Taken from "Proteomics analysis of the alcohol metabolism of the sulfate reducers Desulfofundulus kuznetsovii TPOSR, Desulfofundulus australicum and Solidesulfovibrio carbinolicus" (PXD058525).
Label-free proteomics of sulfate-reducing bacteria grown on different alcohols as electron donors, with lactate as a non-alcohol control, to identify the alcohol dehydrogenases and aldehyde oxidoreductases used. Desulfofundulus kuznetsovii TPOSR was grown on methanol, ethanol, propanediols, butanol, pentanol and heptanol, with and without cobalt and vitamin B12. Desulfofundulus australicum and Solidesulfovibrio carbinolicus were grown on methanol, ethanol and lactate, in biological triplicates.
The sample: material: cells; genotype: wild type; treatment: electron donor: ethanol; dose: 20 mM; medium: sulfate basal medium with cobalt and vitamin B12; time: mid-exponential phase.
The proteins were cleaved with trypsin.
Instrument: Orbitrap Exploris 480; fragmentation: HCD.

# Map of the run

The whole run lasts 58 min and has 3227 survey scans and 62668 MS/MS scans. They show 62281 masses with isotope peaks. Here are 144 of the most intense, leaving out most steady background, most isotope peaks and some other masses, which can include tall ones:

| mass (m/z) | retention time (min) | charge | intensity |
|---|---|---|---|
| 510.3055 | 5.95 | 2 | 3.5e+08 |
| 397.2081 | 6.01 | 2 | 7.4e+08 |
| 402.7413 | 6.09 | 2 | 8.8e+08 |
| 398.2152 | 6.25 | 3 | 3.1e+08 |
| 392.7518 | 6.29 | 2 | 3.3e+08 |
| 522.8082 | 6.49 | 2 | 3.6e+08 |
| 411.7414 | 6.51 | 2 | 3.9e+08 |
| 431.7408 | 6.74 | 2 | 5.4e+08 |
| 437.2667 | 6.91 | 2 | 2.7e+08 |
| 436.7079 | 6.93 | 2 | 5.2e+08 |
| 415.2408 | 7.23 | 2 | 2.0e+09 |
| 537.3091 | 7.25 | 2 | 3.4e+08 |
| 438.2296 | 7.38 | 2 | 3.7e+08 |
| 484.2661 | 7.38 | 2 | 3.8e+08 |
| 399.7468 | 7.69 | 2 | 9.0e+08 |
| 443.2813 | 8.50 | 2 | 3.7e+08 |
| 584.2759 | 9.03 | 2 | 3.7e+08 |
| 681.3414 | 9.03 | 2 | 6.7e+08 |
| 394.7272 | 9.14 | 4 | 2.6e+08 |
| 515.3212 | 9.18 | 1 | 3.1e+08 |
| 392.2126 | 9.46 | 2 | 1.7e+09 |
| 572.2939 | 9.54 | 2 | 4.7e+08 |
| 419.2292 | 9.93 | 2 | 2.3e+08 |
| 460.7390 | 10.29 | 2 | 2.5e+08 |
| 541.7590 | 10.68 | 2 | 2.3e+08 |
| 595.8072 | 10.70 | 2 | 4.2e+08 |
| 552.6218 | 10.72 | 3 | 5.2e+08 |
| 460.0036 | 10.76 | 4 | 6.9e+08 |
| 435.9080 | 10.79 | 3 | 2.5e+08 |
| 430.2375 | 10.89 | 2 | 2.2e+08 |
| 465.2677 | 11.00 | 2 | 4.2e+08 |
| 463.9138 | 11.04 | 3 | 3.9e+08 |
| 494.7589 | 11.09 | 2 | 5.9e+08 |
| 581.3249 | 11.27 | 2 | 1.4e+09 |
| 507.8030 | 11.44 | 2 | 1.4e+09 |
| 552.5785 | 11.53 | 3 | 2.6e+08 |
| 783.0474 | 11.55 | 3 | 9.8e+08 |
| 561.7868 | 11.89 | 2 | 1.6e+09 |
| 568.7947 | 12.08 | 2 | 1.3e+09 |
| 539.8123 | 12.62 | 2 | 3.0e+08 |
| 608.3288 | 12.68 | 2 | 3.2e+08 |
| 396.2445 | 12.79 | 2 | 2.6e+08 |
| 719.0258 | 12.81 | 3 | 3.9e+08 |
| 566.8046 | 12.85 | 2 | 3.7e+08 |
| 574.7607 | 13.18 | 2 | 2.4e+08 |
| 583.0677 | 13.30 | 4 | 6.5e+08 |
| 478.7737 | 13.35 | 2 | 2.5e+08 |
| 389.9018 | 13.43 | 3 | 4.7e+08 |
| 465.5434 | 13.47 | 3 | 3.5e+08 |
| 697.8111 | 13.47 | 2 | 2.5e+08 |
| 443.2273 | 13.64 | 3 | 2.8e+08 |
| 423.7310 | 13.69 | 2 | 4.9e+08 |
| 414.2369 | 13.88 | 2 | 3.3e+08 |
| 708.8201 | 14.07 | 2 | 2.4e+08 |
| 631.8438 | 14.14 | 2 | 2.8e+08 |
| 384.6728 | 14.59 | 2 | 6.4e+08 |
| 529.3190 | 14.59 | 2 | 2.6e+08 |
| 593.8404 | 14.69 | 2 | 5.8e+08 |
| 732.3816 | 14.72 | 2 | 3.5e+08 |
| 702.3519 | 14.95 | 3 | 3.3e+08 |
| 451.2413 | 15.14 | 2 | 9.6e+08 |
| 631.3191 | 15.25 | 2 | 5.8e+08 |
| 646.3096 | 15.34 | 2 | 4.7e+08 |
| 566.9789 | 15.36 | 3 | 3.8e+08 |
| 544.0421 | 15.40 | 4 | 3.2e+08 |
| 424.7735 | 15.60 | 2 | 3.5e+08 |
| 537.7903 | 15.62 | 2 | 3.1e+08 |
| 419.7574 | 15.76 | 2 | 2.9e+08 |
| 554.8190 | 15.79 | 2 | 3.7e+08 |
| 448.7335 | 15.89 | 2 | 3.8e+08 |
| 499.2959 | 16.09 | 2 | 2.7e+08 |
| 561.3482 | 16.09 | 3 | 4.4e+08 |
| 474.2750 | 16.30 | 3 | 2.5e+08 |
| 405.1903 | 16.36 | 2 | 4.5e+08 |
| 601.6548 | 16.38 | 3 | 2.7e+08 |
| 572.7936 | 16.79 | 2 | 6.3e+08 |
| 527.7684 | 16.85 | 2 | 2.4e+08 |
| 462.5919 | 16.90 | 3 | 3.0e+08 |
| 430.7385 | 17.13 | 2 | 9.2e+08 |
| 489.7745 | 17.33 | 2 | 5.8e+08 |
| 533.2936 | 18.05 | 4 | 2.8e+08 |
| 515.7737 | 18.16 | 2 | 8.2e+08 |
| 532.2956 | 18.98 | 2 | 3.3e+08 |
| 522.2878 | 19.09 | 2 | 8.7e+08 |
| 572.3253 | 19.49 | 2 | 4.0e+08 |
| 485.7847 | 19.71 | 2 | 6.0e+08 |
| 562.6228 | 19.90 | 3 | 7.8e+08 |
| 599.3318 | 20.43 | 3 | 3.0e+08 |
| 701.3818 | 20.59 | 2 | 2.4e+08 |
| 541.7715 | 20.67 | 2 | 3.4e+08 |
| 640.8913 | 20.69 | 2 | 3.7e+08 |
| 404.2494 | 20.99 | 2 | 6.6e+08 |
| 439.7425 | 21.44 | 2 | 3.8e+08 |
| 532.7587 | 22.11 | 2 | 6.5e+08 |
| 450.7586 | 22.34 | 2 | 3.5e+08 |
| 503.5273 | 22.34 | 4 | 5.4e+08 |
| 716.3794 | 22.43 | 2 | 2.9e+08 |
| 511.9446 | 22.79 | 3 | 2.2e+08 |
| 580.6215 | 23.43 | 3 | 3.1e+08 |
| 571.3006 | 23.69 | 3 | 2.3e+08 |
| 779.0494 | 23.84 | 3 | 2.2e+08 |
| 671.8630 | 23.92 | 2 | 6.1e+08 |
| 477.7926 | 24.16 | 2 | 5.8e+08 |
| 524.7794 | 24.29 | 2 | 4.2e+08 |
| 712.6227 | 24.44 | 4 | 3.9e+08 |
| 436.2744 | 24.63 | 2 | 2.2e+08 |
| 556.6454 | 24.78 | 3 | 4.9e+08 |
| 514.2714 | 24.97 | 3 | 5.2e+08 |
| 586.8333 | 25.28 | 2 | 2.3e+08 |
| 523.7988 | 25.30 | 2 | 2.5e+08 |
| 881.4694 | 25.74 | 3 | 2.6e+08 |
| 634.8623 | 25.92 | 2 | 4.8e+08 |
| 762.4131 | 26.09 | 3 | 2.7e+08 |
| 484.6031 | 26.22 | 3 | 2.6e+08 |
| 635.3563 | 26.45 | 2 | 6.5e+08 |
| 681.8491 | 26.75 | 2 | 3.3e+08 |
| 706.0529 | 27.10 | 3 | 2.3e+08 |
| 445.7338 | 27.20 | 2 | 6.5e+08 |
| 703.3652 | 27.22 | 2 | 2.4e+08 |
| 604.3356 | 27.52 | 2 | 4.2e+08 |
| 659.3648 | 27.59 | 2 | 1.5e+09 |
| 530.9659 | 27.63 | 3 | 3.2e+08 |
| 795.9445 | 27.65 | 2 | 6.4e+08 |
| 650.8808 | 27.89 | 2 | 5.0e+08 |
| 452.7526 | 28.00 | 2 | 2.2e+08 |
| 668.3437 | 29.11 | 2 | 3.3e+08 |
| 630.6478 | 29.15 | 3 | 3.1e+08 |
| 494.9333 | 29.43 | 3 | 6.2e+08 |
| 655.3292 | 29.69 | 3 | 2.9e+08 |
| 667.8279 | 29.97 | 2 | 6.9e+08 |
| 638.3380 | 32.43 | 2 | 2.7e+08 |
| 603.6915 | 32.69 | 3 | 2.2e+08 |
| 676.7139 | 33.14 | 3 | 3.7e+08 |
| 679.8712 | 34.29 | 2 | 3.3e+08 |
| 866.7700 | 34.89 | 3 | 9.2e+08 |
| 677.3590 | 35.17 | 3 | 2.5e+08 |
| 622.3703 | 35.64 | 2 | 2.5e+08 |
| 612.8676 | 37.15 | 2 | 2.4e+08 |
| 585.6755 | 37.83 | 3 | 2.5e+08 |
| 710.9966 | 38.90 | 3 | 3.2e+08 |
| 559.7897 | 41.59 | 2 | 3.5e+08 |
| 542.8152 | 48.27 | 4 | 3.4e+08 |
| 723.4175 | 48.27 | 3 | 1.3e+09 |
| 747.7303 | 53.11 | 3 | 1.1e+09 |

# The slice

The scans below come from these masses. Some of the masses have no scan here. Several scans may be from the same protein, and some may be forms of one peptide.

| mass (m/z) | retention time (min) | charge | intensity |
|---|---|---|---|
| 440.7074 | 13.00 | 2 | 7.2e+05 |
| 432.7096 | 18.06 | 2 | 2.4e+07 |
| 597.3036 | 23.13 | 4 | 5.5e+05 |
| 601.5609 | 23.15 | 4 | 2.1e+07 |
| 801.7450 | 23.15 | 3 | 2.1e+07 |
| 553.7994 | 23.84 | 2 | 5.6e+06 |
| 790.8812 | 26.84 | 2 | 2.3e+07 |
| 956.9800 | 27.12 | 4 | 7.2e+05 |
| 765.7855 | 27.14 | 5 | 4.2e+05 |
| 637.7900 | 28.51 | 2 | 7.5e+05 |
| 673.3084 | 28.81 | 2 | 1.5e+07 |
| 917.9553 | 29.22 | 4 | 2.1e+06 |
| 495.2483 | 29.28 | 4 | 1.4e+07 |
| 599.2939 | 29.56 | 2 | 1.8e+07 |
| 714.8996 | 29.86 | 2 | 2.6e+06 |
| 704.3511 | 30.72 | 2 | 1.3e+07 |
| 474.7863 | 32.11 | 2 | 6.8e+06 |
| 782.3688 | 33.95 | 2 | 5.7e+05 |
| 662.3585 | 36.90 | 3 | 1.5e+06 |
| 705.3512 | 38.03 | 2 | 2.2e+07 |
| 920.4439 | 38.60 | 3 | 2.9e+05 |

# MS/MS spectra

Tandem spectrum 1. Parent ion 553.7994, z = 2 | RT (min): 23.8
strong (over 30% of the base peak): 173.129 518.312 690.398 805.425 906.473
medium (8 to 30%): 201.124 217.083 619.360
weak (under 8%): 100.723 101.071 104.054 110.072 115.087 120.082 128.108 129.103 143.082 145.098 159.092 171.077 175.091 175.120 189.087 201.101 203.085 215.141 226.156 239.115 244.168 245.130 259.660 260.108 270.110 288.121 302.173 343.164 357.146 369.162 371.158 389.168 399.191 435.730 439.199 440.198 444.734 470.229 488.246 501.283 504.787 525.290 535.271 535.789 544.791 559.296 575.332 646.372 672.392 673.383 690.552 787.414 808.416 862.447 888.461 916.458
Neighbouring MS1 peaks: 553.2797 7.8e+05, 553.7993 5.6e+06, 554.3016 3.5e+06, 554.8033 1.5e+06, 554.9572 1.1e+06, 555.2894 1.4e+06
Interpreted peaks:
ion	m/z
y1	175.120
y4	518.312
y5	619.360
y6	690.398
y7	805.425
y8	906.473
b2	201.124
b3	302.173
y4-NH3	501.283
y6-H2O	672.392
y7-H2O	787.414
y8-H2O	888.461
y8-H2O^2	444.734
b4-H2O	399.191
b5-H2O	470.229
a2	173.129
parent-H2O^2	544.791
internal TD-CO	189.087
internal IT	215.141
internal TD	217.083
internal PF	245.130
internal TDA-H2O	270.110
internal TDA	288.121
internal TDAT	389.168
imm F	120.082
Leading candidate: SITDATPFVR
P(correct): 99%
From: dTDP-glucose 4,6-dehydratase (rfbB, A0A4P6HLP5, Solidesulfovibrio carbinolicus)

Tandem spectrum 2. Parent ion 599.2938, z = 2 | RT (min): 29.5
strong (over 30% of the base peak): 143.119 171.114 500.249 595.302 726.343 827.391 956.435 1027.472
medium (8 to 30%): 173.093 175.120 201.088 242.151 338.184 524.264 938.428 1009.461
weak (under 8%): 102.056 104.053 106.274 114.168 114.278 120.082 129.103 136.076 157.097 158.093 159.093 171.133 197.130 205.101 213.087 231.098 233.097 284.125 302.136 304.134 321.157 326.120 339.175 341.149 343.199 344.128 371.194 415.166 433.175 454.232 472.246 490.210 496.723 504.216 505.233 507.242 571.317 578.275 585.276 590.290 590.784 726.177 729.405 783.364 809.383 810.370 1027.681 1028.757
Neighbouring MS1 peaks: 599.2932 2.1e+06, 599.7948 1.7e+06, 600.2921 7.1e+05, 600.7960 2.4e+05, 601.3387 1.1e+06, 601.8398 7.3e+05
Interpreted peaks:
ion	m/z
y1	175.120
y2	338.184
y3	524.264
y4	595.302
y5	726.343
y6	827.391
y7	956.435
y8	1027.472
b2	171.114
b3	242.151
b4	371.194
b5	472.246
y1-NH3	158.093
y2-NH3	321.157
y3-NH3	507.242
y4-NH3	578.275
y6-H2O	809.383
y6-NH3	810.370
y7-H2O	938.428
y8-H2O	1009.461
y8-H2O^2	505.233
b5-H2O	454.232
b6-H2O	585.276
a2	143.119
a4	343.199
parent-H2O^2	590.290
parent-NH3^2	590.784
internal AE-CO	173.093
internal AE	201.088
internal TM-CO	205.101
internal ET-H2O	213.087
internal ET	231.098
internal TM	233.097
internal AET-H2O	284.125
internal AET	302.136
internal TMA	304.134
internal AETM	433.175
imm E	102.056
imm M	104.053
imm Y	136.076
imm W	159.093
Leading candidate: GIAETMAWYR
P(correct): 99%
From: dTDP-glucose 4,6-dehydratase (rfbB, A0A4P6HLP5, Solidesulfovibrio carbinolicus)

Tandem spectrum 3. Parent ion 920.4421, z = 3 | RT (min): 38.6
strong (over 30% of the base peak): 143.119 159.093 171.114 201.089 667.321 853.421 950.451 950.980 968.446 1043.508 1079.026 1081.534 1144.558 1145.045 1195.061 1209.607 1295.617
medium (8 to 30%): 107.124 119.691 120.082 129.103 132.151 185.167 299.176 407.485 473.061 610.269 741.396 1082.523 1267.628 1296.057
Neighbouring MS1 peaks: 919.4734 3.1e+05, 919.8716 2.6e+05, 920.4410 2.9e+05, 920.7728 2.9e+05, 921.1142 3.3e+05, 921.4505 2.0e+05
Interpreted peaks:
ion	m/z
y6	667.321
y8	853.421
y9	968.446
y10	1081.534
y11	1267.628
y18^2	1043.508
y19^2	1079.026
y20^2	1144.558
y21^2	1195.061
b2	171.114
a2	143.119
internal AE	201.089
imm W	159.093
Leading candidate: GIAETMAWYRANGAWLDSVNSGAYR
P(correct): 90%
From: dTDP-glucose 4,6-dehydratase (rfbB, A0A4P6HLP5, Solidesulfovibrio carbinolicus)

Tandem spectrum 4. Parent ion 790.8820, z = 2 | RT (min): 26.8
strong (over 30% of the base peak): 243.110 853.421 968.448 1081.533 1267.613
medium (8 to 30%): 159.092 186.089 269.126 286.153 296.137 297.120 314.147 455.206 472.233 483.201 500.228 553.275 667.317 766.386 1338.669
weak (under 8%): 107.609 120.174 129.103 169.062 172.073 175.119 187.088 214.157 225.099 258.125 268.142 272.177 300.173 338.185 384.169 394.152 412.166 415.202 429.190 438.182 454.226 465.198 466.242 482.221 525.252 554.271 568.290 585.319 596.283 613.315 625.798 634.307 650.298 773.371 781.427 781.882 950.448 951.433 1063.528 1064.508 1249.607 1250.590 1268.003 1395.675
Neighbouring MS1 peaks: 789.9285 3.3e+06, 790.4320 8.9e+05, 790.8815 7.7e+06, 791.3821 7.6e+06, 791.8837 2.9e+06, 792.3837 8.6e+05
Relative to scan 3, the neutral mass is about 1178.56 Da lighter. Shared peaks include scan 3's y6, y8, y9, y10 and y11.
Interpreted peaks:
ion	m/z
y1	175.119
y2	338.185
y4	466.242
y5	553.275
y6	667.317
y7	766.386
y8	853.421
y9	968.448
y10	1081.533
y11	1267.613
y11^2	634.307
y13	1395.675
b2	186.089
b3	243.110
b4	314.147
b5	500.228
b6	613.315
y6-NH3	650.298
y9-H2O	950.448
y10-H2O	1063.528
y10-NH3	1064.508
y11-H2O	1249.607
y11-NH3	1250.590
y11-NH3^2	625.798
b2-NH3	169.062
b3-H2O	225.099
b4-H2O	296.137
b4-NH3	297.120
b5-H2O	482.221
b5-NH3	483.201
b6-NH3	596.283
a4	286.153
a5	472.233
a6	585.319
parent-H2O^2	781.882
internal NG	172.073
internal AW	258.125
internal WL-CO	272.177
internal WL	300.173
internal WLD	415.202
internal NGAW	429.190
imm W	159.092
Leading candidate: ANGAWLDSVNSGAYR
P(correct): 98%
From: dTDP-glucose 4,6-dehydratase (rfbB, A0A4P6HLP5, Solidesulfovibrio carbinolicus)

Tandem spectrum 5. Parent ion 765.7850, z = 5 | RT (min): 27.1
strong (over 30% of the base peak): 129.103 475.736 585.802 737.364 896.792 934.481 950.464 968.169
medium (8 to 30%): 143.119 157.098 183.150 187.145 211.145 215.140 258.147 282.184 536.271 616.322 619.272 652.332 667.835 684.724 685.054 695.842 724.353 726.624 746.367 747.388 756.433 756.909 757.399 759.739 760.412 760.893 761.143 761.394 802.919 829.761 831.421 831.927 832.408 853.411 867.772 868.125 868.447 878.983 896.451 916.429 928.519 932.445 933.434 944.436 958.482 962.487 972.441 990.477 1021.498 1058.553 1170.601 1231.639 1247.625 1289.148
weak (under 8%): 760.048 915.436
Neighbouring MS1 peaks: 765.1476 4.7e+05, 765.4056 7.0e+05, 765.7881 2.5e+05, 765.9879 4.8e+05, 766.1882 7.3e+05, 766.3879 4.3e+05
Interpreted peaks:
ion	m/z
y6	652.332
y8	853.411
y9	950.464
y9^2	475.736
y10	1021.498
y12	1231.639
y12^2	616.322
b9^2	536.271
b10	1170.601
b10^2	585.802
b12^2	695.842
b13^2	746.367
b14^2	802.919
b15^2	831.421
y1-H2O	129.103
y9-H2O	932.445
y9-NH3	933.434
b13-H2O^2	737.364
internal PLA	282.184
b15^2 iso1	831.927
Leading candidate: RFVHVSTDEVYGTLGPDGKFSEATPLAPNSPYSASK
P(correct): 90%
From: dTDP-glucose 4,6-dehydratase (rfbB, A0A4P6HLP5, Solidesulfovibrio carbinolicus)

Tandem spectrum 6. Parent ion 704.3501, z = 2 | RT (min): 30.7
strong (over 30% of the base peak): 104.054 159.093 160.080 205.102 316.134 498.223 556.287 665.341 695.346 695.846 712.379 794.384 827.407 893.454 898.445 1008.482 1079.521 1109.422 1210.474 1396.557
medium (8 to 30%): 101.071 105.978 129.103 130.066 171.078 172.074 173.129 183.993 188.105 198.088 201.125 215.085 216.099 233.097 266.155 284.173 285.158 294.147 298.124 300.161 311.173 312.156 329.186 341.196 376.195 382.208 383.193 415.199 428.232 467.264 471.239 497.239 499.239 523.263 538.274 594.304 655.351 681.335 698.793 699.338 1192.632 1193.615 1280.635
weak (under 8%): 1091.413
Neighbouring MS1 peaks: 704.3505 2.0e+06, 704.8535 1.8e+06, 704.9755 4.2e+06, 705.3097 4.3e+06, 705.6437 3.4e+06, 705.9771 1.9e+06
Interpreted peaks:
ion	m/z
y4	376.195
y5	523.263
y6	594.304
y7	665.341
y8	794.384
y9	893.454
y10	1008.482
y11	1079.521
b2	216.099
b3	329.186
b2-H2O	198.088
b3-H2O	311.173
b3-NH3	312.156
b4-H2O	382.208
b4-NH3	383.193
b5-H2O	497.239
b5-NH3	498.223
a1	101.071
a2	188.105
parent-H2O^2	695.346
parent-H2O^2 iso1	695.846
Leading candidate: QSLADVEAAFGGSR
P(correct): 99%
From: dTDP-glucose 4,6-dehydratase (rfbB, A0A4P6HLP5, Solidesulfovibrio carbinolicus)

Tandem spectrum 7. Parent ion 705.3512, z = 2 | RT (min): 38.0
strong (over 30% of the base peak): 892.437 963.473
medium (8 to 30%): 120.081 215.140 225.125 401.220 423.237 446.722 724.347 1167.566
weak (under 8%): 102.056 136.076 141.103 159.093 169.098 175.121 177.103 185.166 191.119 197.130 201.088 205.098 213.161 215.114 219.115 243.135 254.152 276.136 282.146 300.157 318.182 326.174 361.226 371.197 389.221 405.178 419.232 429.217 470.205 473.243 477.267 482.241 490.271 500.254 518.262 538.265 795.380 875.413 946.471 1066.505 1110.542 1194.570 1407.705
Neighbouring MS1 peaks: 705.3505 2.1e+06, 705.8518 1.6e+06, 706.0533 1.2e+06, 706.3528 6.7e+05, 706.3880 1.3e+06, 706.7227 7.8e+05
Interpreted peaks:
ion	m/z
y1	175.121
y3	423.237
y4	538.265
y5	724.347
y6	795.380
y7	892.437
y7^2	446.722
y8	963.473
y8^2	482.241
y9	1110.542
y10	1167.566
b2	243.135
b3	300.157
b5	518.262
y7-NH3	875.413
b2-H2O	225.125
b3-H2O	282.146
b4-H2O	429.217
b5-H2O	500.254
a1	102.056
a2	215.140
a5	490.271
internal AP-CO	141.103
internal AP	169.098
internal GF-CO	177.103
internal FA-CO	191.119
internal GF	205.098
internal FA	219.115
internal GFA	276.136
internal LGF	318.182
internal LGFA	389.221
internal PAWD	470.205
imm F	120.081
imm W	159.093
Leading candidate: ELGFAPAWDFTR
P(correct): 99%
From: dTDP-glucose 4,6-dehydratase (rfbB, A0A4P6HLP5, Solidesulfovibrio carbinolicus)

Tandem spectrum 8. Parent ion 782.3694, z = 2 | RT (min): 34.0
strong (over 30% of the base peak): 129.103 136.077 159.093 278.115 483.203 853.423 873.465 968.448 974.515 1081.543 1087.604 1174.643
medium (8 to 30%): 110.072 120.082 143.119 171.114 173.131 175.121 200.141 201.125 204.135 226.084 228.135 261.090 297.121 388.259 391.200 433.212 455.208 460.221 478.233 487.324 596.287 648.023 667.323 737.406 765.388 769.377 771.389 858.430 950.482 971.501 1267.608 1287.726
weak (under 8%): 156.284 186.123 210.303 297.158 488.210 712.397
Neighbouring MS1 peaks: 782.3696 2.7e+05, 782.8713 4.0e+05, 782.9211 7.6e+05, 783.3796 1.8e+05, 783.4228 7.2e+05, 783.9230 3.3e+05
Against scan 4, the neutral mass is about 17.03 Da lighter. Shared peaks include scan 4's y1, y6, y8, y9, y10 and y11. Moved by the same mass: scan 4's b3 to 226.084, b4 to 297.121, b5 to 483.203, b6 to 596.287.
Interpreted peaks:
ion	m/z
y1	175.121
y6	667.323
y8	853.423
y9	968.448
y10	1081.543
y11	1267.608
b3	226.084
b4	297.121
b5	483.203
b6	596.287
a5	455.208
imm Y	136.077
imm W	159.093
Leading candidate: AN[-17.0265]GAWLDSVNSGAYR
P(correct): 70%
From: dTDP-glucose 4,6-dehydratase (rfbB, A0A4P6HLP5, Solidesulfovibrio carbinolicus), if the peptide is right

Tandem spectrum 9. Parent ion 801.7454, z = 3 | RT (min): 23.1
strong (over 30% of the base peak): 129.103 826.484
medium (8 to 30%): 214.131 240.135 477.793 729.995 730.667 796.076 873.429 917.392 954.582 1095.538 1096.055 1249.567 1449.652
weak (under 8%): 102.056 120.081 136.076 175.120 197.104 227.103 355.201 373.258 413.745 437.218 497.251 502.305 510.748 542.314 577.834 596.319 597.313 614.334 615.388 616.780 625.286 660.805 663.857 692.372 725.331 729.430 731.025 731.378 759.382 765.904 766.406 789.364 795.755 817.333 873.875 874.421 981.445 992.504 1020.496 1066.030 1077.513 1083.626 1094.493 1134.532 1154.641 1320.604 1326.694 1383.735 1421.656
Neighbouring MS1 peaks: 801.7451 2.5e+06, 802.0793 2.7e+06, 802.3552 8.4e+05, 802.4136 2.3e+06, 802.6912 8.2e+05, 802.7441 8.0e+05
Interpreted peaks:
ion	m/z
y1	175.120
y3	373.258
y4	502.305
y5	615.388
y6	729.430
y7	826.484
y7^2	413.745
y8	954.582
y8^2	477.793
y9	1083.626
y9^2	542.314
y10^2	577.834
y12	1326.694
y12^2	663.857
y13	1383.735
y13^2	692.372
y14^2	765.904
y20^2	1095.538
b2	214.131
b5	497.251
b6	596.319
b7	759.382
b8	873.429
b8^2	437.218
b9	1020.496
b9^2	510.748
b10	1077.513
b11	1134.532
b12	1249.567
b12^2	625.286
b13	1320.604
b13^2	660.805
b14	1449.652
b14^2	725.331
b2-NH3	197.104
b12-NH3^2	616.780
a9	992.504
a14	1421.656
parent-NH3^3	796.076
internal EKP	355.201
imm E	102.056
imm F	120.081
imm Y	136.076
y14^2 iso1	766.406
Leading candidate: GRPGEVYNFGGDAEKPNIEVVR
P(correct): 99%
From: dTDP-glucose 4,6-dehydratase (rfbB, A0A4P6HLP5, Solidesulfovibrio carbinolicus)

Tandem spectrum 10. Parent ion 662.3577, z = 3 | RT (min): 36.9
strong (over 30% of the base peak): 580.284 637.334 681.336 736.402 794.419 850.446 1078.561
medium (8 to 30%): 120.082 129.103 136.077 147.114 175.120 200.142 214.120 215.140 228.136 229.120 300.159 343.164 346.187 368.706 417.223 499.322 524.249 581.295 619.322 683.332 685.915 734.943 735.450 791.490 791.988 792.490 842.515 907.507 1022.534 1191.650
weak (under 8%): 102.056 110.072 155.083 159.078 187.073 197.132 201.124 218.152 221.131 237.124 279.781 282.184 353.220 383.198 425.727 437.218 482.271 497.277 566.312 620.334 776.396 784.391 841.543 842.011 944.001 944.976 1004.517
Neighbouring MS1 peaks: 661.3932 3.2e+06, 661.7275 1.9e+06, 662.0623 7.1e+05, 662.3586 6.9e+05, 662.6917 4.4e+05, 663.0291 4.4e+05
Interpreted peaks:
ion	m/z
y1	175.120
y3	346.187
y4	417.223
y5	580.284
y6	681.336
y7	794.419
y8	907.507
y9	1022.534
b4	437.218
b5	524.249
b6	637.334
b7	736.402
b7^2	368.706
b8	850.446
b8^2	425.727
b9^2	482.271
b10	1078.561
b11	1191.650
y9-H2O	1004.517
b6-H2O	619.322
internal EG-CO	159.078
internal EG	187.073
internal LT-H2O	197.132
internal NL-CO	200.142
internal IS	201.124
internal VN	214.120
internal LT	215.140
internal NL	228.136
internal LD	229.120
internal EGI	300.159
internal NLD	343.164
imm E	102.056
imm H	110.072
imm Y	136.077
Leading candidate: HEGISIVNLDLLTYAGNR
P(correct): 99%
From: dTDP-glucose 4,6-dehydratase (rfbB, A0A4P6HLP5, Solidesulfovibrio carbinolicus)

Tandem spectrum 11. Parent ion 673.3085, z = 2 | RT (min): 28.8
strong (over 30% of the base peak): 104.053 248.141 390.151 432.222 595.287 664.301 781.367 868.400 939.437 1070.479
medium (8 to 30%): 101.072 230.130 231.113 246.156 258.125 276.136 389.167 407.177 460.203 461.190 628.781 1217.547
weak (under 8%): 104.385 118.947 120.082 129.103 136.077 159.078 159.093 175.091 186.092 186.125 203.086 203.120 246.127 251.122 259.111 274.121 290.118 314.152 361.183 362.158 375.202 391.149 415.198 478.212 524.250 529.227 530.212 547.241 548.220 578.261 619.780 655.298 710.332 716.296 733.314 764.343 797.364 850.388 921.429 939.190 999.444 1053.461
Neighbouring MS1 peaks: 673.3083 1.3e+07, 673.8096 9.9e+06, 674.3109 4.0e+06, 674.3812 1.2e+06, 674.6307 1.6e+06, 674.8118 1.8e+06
Interpreted peaks:
ion	m/z
y2	246.156
y3	375.202
y4	432.222
y5	595.287
y6	781.367
y7	868.400
y8	939.437
y9	1070.479
y10	1217.547
b2	276.136
b3	407.177
b4	478.212
b10^2	628.781
y4-NH3	415.198
y5-NH3	578.261
y6-NH3	764.343
y7-H2O	850.388
y8-H2O	921.429
y9-NH3	1053.461
b2-H2O	258.125
b2-NH3	259.111
b3-H2O	389.167
b3-NH3	390.151
b4-H2O	460.203
b4-NH3	461.190
b5-H2O	547.241
b5-NH3	548.220
b6-H2O	733.314
b10-H2O^2	619.780
a1	101.072
a2	248.141
parent-H2O^2	664.301
internal AS	159.078
internal MA-CO	175.091
internal MA	203.086
internal SW-CO	246.127
internal SW	274.121
internal MAS	290.118
imm M	104.053
imm F	120.082
imm Y	136.077
imm W	159.093
Leading candidate: QFMASWYGERA
P(correct): 99%
From: dTDP-glucose 4,6-dehydratase (rfbB, A0A4P6HLP5, Solidesulfovibrio carbinolicus)

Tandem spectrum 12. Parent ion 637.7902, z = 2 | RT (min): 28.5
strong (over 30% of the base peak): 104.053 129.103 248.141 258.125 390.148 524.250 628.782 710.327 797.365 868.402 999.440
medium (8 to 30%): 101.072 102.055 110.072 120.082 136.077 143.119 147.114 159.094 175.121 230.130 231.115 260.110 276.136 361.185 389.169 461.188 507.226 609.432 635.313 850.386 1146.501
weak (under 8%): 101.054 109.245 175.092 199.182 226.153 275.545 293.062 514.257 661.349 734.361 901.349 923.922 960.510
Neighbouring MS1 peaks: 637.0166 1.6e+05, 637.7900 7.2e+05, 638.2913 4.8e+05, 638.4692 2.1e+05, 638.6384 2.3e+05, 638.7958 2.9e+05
Compared with scan 11, the neutral mass is about 71.04 Da lighter. Shared peaks include scan 11's b2. Moved by the same mass: scan 11's y2 to 175.121 (y1 here), y4 to 361.185 (y3 here), y5 to 524.250 (y4 here), y6 to 710.327 (y5 here), y7 to 797.365 (y6 here).
Interpreted peaks:
ion	m/z
y1	175.121
y3	361.185
y4	524.250
y5	710.327
y6	797.365
y7	868.402
y8	999.440
y9	1146.501
b2	276.136
y4-NH3	507.226
y7-H2O	850.386
b2-H2O	258.125
b3-H2O	389.169
b3-NH3	390.148
b4-NH3	461.188
a1	101.072
a2	248.141
parent-H2O^2	628.782
imm E	102.055
imm M	104.053
imm F	120.082
imm Y	136.077
imm W	159.094
Leading candidate: QFMASWYGER
P(correct): 99%
From: dTDP-glucose 4,6-dehydratase (rfbB, A0A4P6HLP5, Solidesulfovibrio carbinolicus)

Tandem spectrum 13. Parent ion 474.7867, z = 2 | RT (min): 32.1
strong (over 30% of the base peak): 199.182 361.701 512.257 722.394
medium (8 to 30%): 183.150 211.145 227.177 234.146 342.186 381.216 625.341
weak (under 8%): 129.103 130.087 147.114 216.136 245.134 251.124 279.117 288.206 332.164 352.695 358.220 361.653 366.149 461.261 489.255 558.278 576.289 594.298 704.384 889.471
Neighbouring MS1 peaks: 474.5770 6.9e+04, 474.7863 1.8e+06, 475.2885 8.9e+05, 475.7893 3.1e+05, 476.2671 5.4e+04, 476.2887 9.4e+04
Interpreted peaks:
ion	m/z
y1	147.114
y2	234.146
y3	381.216
y4	512.257
y5	625.341
y6	722.394
y6^2	361.701
b2	227.177
y1-H2O	129.103
y1-NH3	130.087
y2-H2O	216.136
y6-H2O	704.384
y6-H2O^2	352.695
a2	199.182
internal IP-CO	183.150
internal IP	211.145
internal LM	245.134
internal MF-CO	251.124
internal MF	279.117
internal PLM	342.186
internal MFS	366.149
internal PLMF	489.255
internal PLMFS	576.289
Leading candidate: LIPLMFSK
P(correct): 99%
From: dTDP-glucose 4,6-dehydratase (rfbB, A0A4P6HLP5, Solidesulfovibrio carbinolicus)

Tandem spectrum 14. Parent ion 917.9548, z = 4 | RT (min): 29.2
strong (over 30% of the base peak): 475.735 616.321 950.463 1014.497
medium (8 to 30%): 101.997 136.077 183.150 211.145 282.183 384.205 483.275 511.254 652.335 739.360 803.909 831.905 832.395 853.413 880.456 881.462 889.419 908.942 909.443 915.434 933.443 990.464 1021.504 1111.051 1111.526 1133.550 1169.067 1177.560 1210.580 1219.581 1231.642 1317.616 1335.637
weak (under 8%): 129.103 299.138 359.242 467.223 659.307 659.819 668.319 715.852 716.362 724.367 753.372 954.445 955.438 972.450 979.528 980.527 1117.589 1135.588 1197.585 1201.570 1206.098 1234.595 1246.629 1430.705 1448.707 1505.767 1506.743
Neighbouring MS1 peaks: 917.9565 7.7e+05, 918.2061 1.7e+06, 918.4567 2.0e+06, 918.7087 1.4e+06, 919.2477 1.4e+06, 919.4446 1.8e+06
Relative to scan 5, the neutral mass is about 156.10 Da lighter. Recurring here: scan 5's y6, y8, y9, y9^2, y10, y12 and y12^2. Shifted by that mass, divided by the ion's charge: that scan's b10 to 1014.497 (b9 here), b13^2 to 668.319 (b12^2 here), b15^2 to 753.372 (b14^2 here).
Interpreted peaks:
ion	m/z
y6	652.335
y7	739.360
y8	853.413
y9	950.463
y9^2	475.735
y10	1021.504
y10^2	511.254
y12	1231.642
y12^2	616.321
y22^2	1111.051
y25^2	1246.629
b3	384.205
b4	483.275
b8	915.434
b9	1014.497
b10	1177.560
b11	1234.595
b12	1335.637
b12^2	668.319
b13	1448.707
b14^2	753.372
b21^2	1133.550
b22^2	1169.067
b23^2	1219.581
y1-H2O	129.103
y9-NH3	933.443
y9-NH3^2	467.223
b12-H2O	1317.616
b12-H2O^2	659.307
b13-H2O	1430.705
b13-H2O^2	715.852
b23-H2O^2	1210.580
internal PL-CO	183.150
internal PL	211.145
internal PLA	282.183
internal PNS	299.138
imm Y	136.077
Leading candidate: FVHVSTDEVYGTLGPDGKFSEATPLAPNSPYSASK
P(correct): 99%
From: dTDP-glucose 4,6-dehydratase (rfbB, A0A4P6HLP5, Solidesulfovibrio carbinolicus)

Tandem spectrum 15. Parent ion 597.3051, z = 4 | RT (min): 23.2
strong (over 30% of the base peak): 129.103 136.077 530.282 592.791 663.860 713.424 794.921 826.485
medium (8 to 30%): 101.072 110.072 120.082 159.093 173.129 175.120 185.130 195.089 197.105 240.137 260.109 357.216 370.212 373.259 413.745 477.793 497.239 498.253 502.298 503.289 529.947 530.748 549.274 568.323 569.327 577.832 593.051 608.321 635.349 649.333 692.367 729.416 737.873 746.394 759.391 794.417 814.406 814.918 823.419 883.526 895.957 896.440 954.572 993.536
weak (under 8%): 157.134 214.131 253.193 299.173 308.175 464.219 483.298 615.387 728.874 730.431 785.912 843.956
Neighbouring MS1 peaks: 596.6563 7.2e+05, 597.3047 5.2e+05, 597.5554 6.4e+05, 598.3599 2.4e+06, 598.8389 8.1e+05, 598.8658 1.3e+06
Relative to scan 9, this peptide measures about 17.02 Da lighter. The peaks in common include that scan's y6, y7, y7^2, y8, y8^2, y10^2, y12^2 and y13^2.
Interpreted peaks:
ion	m/z
y1	175.120
y3	373.259
y4	502.298
y5	615.387
y6	729.416
y7	826.485
y7^2	413.745
y8	954.572
y8^2	477.793
y10^2	577.832
y11^2	635.349
y12^2	663.860
y13^2	692.367
y15^2	814.406
y16^2	895.957
b2	214.131
b5	497.239
b7	759.391
b10^2	530.748
y10-NH3^2	569.327
b2-NH3	197.105
parent-H2O^4	592.791
parent-NH3^4	593.051
imm F	120.082
imm Y	136.077
Leading candidate: GRPGEVYN[-17.0265]FGGDAEKPNIEVVR
P(correct): 75%
From: dTDP-glucose 4,6-dehydratase (rfbB, A0A4P6HLP5, Solidesulfovibrio carbinolicus), if the peptide is right

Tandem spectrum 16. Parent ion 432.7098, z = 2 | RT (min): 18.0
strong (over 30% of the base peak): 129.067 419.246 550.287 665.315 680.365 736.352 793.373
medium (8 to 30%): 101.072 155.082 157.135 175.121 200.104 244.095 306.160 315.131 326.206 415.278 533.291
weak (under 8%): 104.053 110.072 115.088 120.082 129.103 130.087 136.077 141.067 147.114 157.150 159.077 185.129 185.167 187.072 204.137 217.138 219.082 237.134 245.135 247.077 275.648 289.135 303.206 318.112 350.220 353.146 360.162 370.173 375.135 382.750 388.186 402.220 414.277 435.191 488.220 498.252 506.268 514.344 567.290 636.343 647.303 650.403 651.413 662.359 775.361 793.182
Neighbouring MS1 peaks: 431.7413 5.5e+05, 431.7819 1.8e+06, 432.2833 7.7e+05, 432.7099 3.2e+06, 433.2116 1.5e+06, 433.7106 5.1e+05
Interpreted peaks:
ion	m/z
y1	175.121
y2	306.160
y3	419.246
y4	550.287
y4^2	275.648
y5	665.315
y6	736.352
y7	793.373
b2	129.067
b3	200.104
b4	315.131
y2-NH3	289.135
y3-NH3	402.220
y5-H2O	647.303
y6-NH3^2	360.162
y7-H2O	775.361
y7-H2O^2	388.186
a2	101.072
internal AD-CO	159.077
internal AD	187.072
internal ML-CO	217.138
internal DM-CO	219.082
internal GAD	244.095
internal ML	245.135
internal DM	247.077
internal ADM	318.112
internal GADM	375.135
imm M	104.053
Leading candidate: AGADMLMR
P(correct): 99%
From: dTDP-glucose 4,6-dehydratase (rfbB, A0A4P6HLP5, Solidesulfovibrio carbinolicus)

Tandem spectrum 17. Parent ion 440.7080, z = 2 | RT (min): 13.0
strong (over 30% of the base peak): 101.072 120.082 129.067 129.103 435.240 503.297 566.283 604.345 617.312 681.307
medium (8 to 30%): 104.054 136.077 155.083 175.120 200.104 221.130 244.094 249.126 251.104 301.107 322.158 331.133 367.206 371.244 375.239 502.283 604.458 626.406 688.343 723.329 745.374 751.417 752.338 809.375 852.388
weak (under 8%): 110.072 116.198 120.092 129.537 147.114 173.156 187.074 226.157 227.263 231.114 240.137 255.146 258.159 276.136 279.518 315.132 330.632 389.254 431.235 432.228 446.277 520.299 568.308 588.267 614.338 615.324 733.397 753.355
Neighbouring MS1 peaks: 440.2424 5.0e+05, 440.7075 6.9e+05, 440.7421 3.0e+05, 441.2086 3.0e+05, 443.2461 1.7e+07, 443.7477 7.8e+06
Against scan 16, this peptide measures about 16.00 Da heavier. The peaks in common include that scan's b2, b3, b4 and y1. Moved by the same mass: scan 16's y2 to 322.158, y3 to 435.240, y4 to 566.283, y5 to 681.307, y7 to 809.375.
Interpreted peaks:
ion	m/z
y1	175.120
y2	322.158
y3	435.240
y4	566.283
y5	681.307
y7	809.375
b2	129.067
b3	200.104
b4	315.132
y2-CH4SO	258.159
y3-CH4SO	371.244
y4-CH4SO	502.283
y5-CH4SO	617.312
y7-CH4SO	745.374
a2	101.072
internal GAD	244.094
imm M	104.054
Leading candidate: AGADMLM[+15.9949]R
P(correct): 99%
From: dTDP-glucose 4,6-dehydratase (rfbB, A0A4P6HLP5, Solidesulfovibrio carbinolicus)

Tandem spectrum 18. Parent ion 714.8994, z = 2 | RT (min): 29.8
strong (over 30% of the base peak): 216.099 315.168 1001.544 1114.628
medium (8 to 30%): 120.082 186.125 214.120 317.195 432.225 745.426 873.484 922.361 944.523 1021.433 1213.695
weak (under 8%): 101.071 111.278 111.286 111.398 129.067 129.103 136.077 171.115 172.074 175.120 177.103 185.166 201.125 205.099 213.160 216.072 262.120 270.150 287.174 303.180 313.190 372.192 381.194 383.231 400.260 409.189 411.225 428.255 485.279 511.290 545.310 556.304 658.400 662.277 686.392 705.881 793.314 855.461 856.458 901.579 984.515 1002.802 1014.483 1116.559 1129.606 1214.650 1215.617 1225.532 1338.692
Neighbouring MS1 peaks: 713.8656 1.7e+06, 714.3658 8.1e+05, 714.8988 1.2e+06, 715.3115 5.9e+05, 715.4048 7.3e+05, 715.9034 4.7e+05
Interpreted peaks:
ion	m/z
y1	175.120
y3	317.195
y4	432.225
y5	545.310
y7	745.426
y8	873.484
y9	944.523
y10	1001.544
y11	1114.628
y12	1213.695
b2	216.099
b3	315.168
b4	428.255
b5	485.279
y8-NH3	856.458
y10-NH3	984.515
b4-NH3	411.225
a3	287.174
a4	400.260
internal GA	129.067
internal LG	171.115
internal VL-CO	185.166
internal NV-CO	186.125
internal SL	201.125
internal VL	213.160
internal NV	214.120
imm Q	101.071
Leading candidate: TNVLGAQSLLDAAR
P(correct): 99%
From: dTDP-glucose 4,6-dehydratase (rfbB, A0A4P6HLP5, Solidesulfovibrio carbinolicus)
Another precursor seems to contribute: GFGFVEMDDEGAR [z=2] - b2 205.099, b3 262.120, y3 303.180, b4 409.189, y6 662.277, y8 922.361, y9 1021.433, y11 1225.532

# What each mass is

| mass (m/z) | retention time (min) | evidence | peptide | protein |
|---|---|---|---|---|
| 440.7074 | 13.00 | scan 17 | AGADMLM[+15.9949]R | rfbB |
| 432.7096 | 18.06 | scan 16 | AGADMLMR | rfbB |
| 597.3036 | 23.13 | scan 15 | GRPGEVYN[-17.0265]FGGDAEKPNIEVVR (uncertain) | rfbB, if the peptide is right |
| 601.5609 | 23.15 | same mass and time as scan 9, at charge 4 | GRPGEVYNFGGDAEKPNIEVVR | rfbB |
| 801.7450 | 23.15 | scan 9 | GRPGEVYNFGGDAEKPNIEVVR | rfbB |
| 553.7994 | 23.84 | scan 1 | SITDATPFVR | rfbB |
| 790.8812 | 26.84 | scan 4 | ANGAWLDSVNSGAYR | rfbB |
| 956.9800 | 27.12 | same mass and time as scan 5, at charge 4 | RFVHVSTDEVYGTLGPDGKFSEATPLAPNSPYSASK | rfbB |
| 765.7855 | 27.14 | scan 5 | RFVHVSTDEVYGTLGPDGKFSEATPLAPNSPYSASK | rfbB |
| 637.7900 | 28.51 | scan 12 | QFMASWYGER | rfbB |
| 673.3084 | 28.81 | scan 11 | QFMASWYGERA | rfbB |
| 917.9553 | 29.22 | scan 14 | FVHVSTDEVYGTLGPDGKFSEATPLAPNSPYSASK | rfbB |
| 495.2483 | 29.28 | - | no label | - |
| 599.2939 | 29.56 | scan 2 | GIAETMAWYR | rfbB |
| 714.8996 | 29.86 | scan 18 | TNVLGAQSLLDAAR | rfbB |
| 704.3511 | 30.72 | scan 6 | QSLADVEAAFGGSR | rfbB |
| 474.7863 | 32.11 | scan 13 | LIPLMFSK | rfbB |
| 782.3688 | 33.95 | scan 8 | AN[-17.0265]GAWLDSVNSGAYR (uncertain) | rfbB, if the peptide is right |
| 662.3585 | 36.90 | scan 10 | HEGISIVNLDLLTYAGNR | rfbB |
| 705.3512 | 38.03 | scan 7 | ELGFAPAWDFTR | rfbB |
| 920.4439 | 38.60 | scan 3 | GIAETMAWYRANGAWLDSVNSGAYR | rfbB |

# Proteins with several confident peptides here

- Scans 1, 2, 3, 4, 5, 6, 7, 9, 10, 11, 12, 13, 14, 16, 17 and 18: 15 peptides of dTDP-glucose 4,6-dehydratase (rfbB, A0A4P6HLP5, Solidesulfovibrio carbinolicus). These scans cover residues 24-55, 93-116, 122-165, 193-200, 236-257 and 293-340 of its 340 residues. Scans 8 and 15 may belong here too.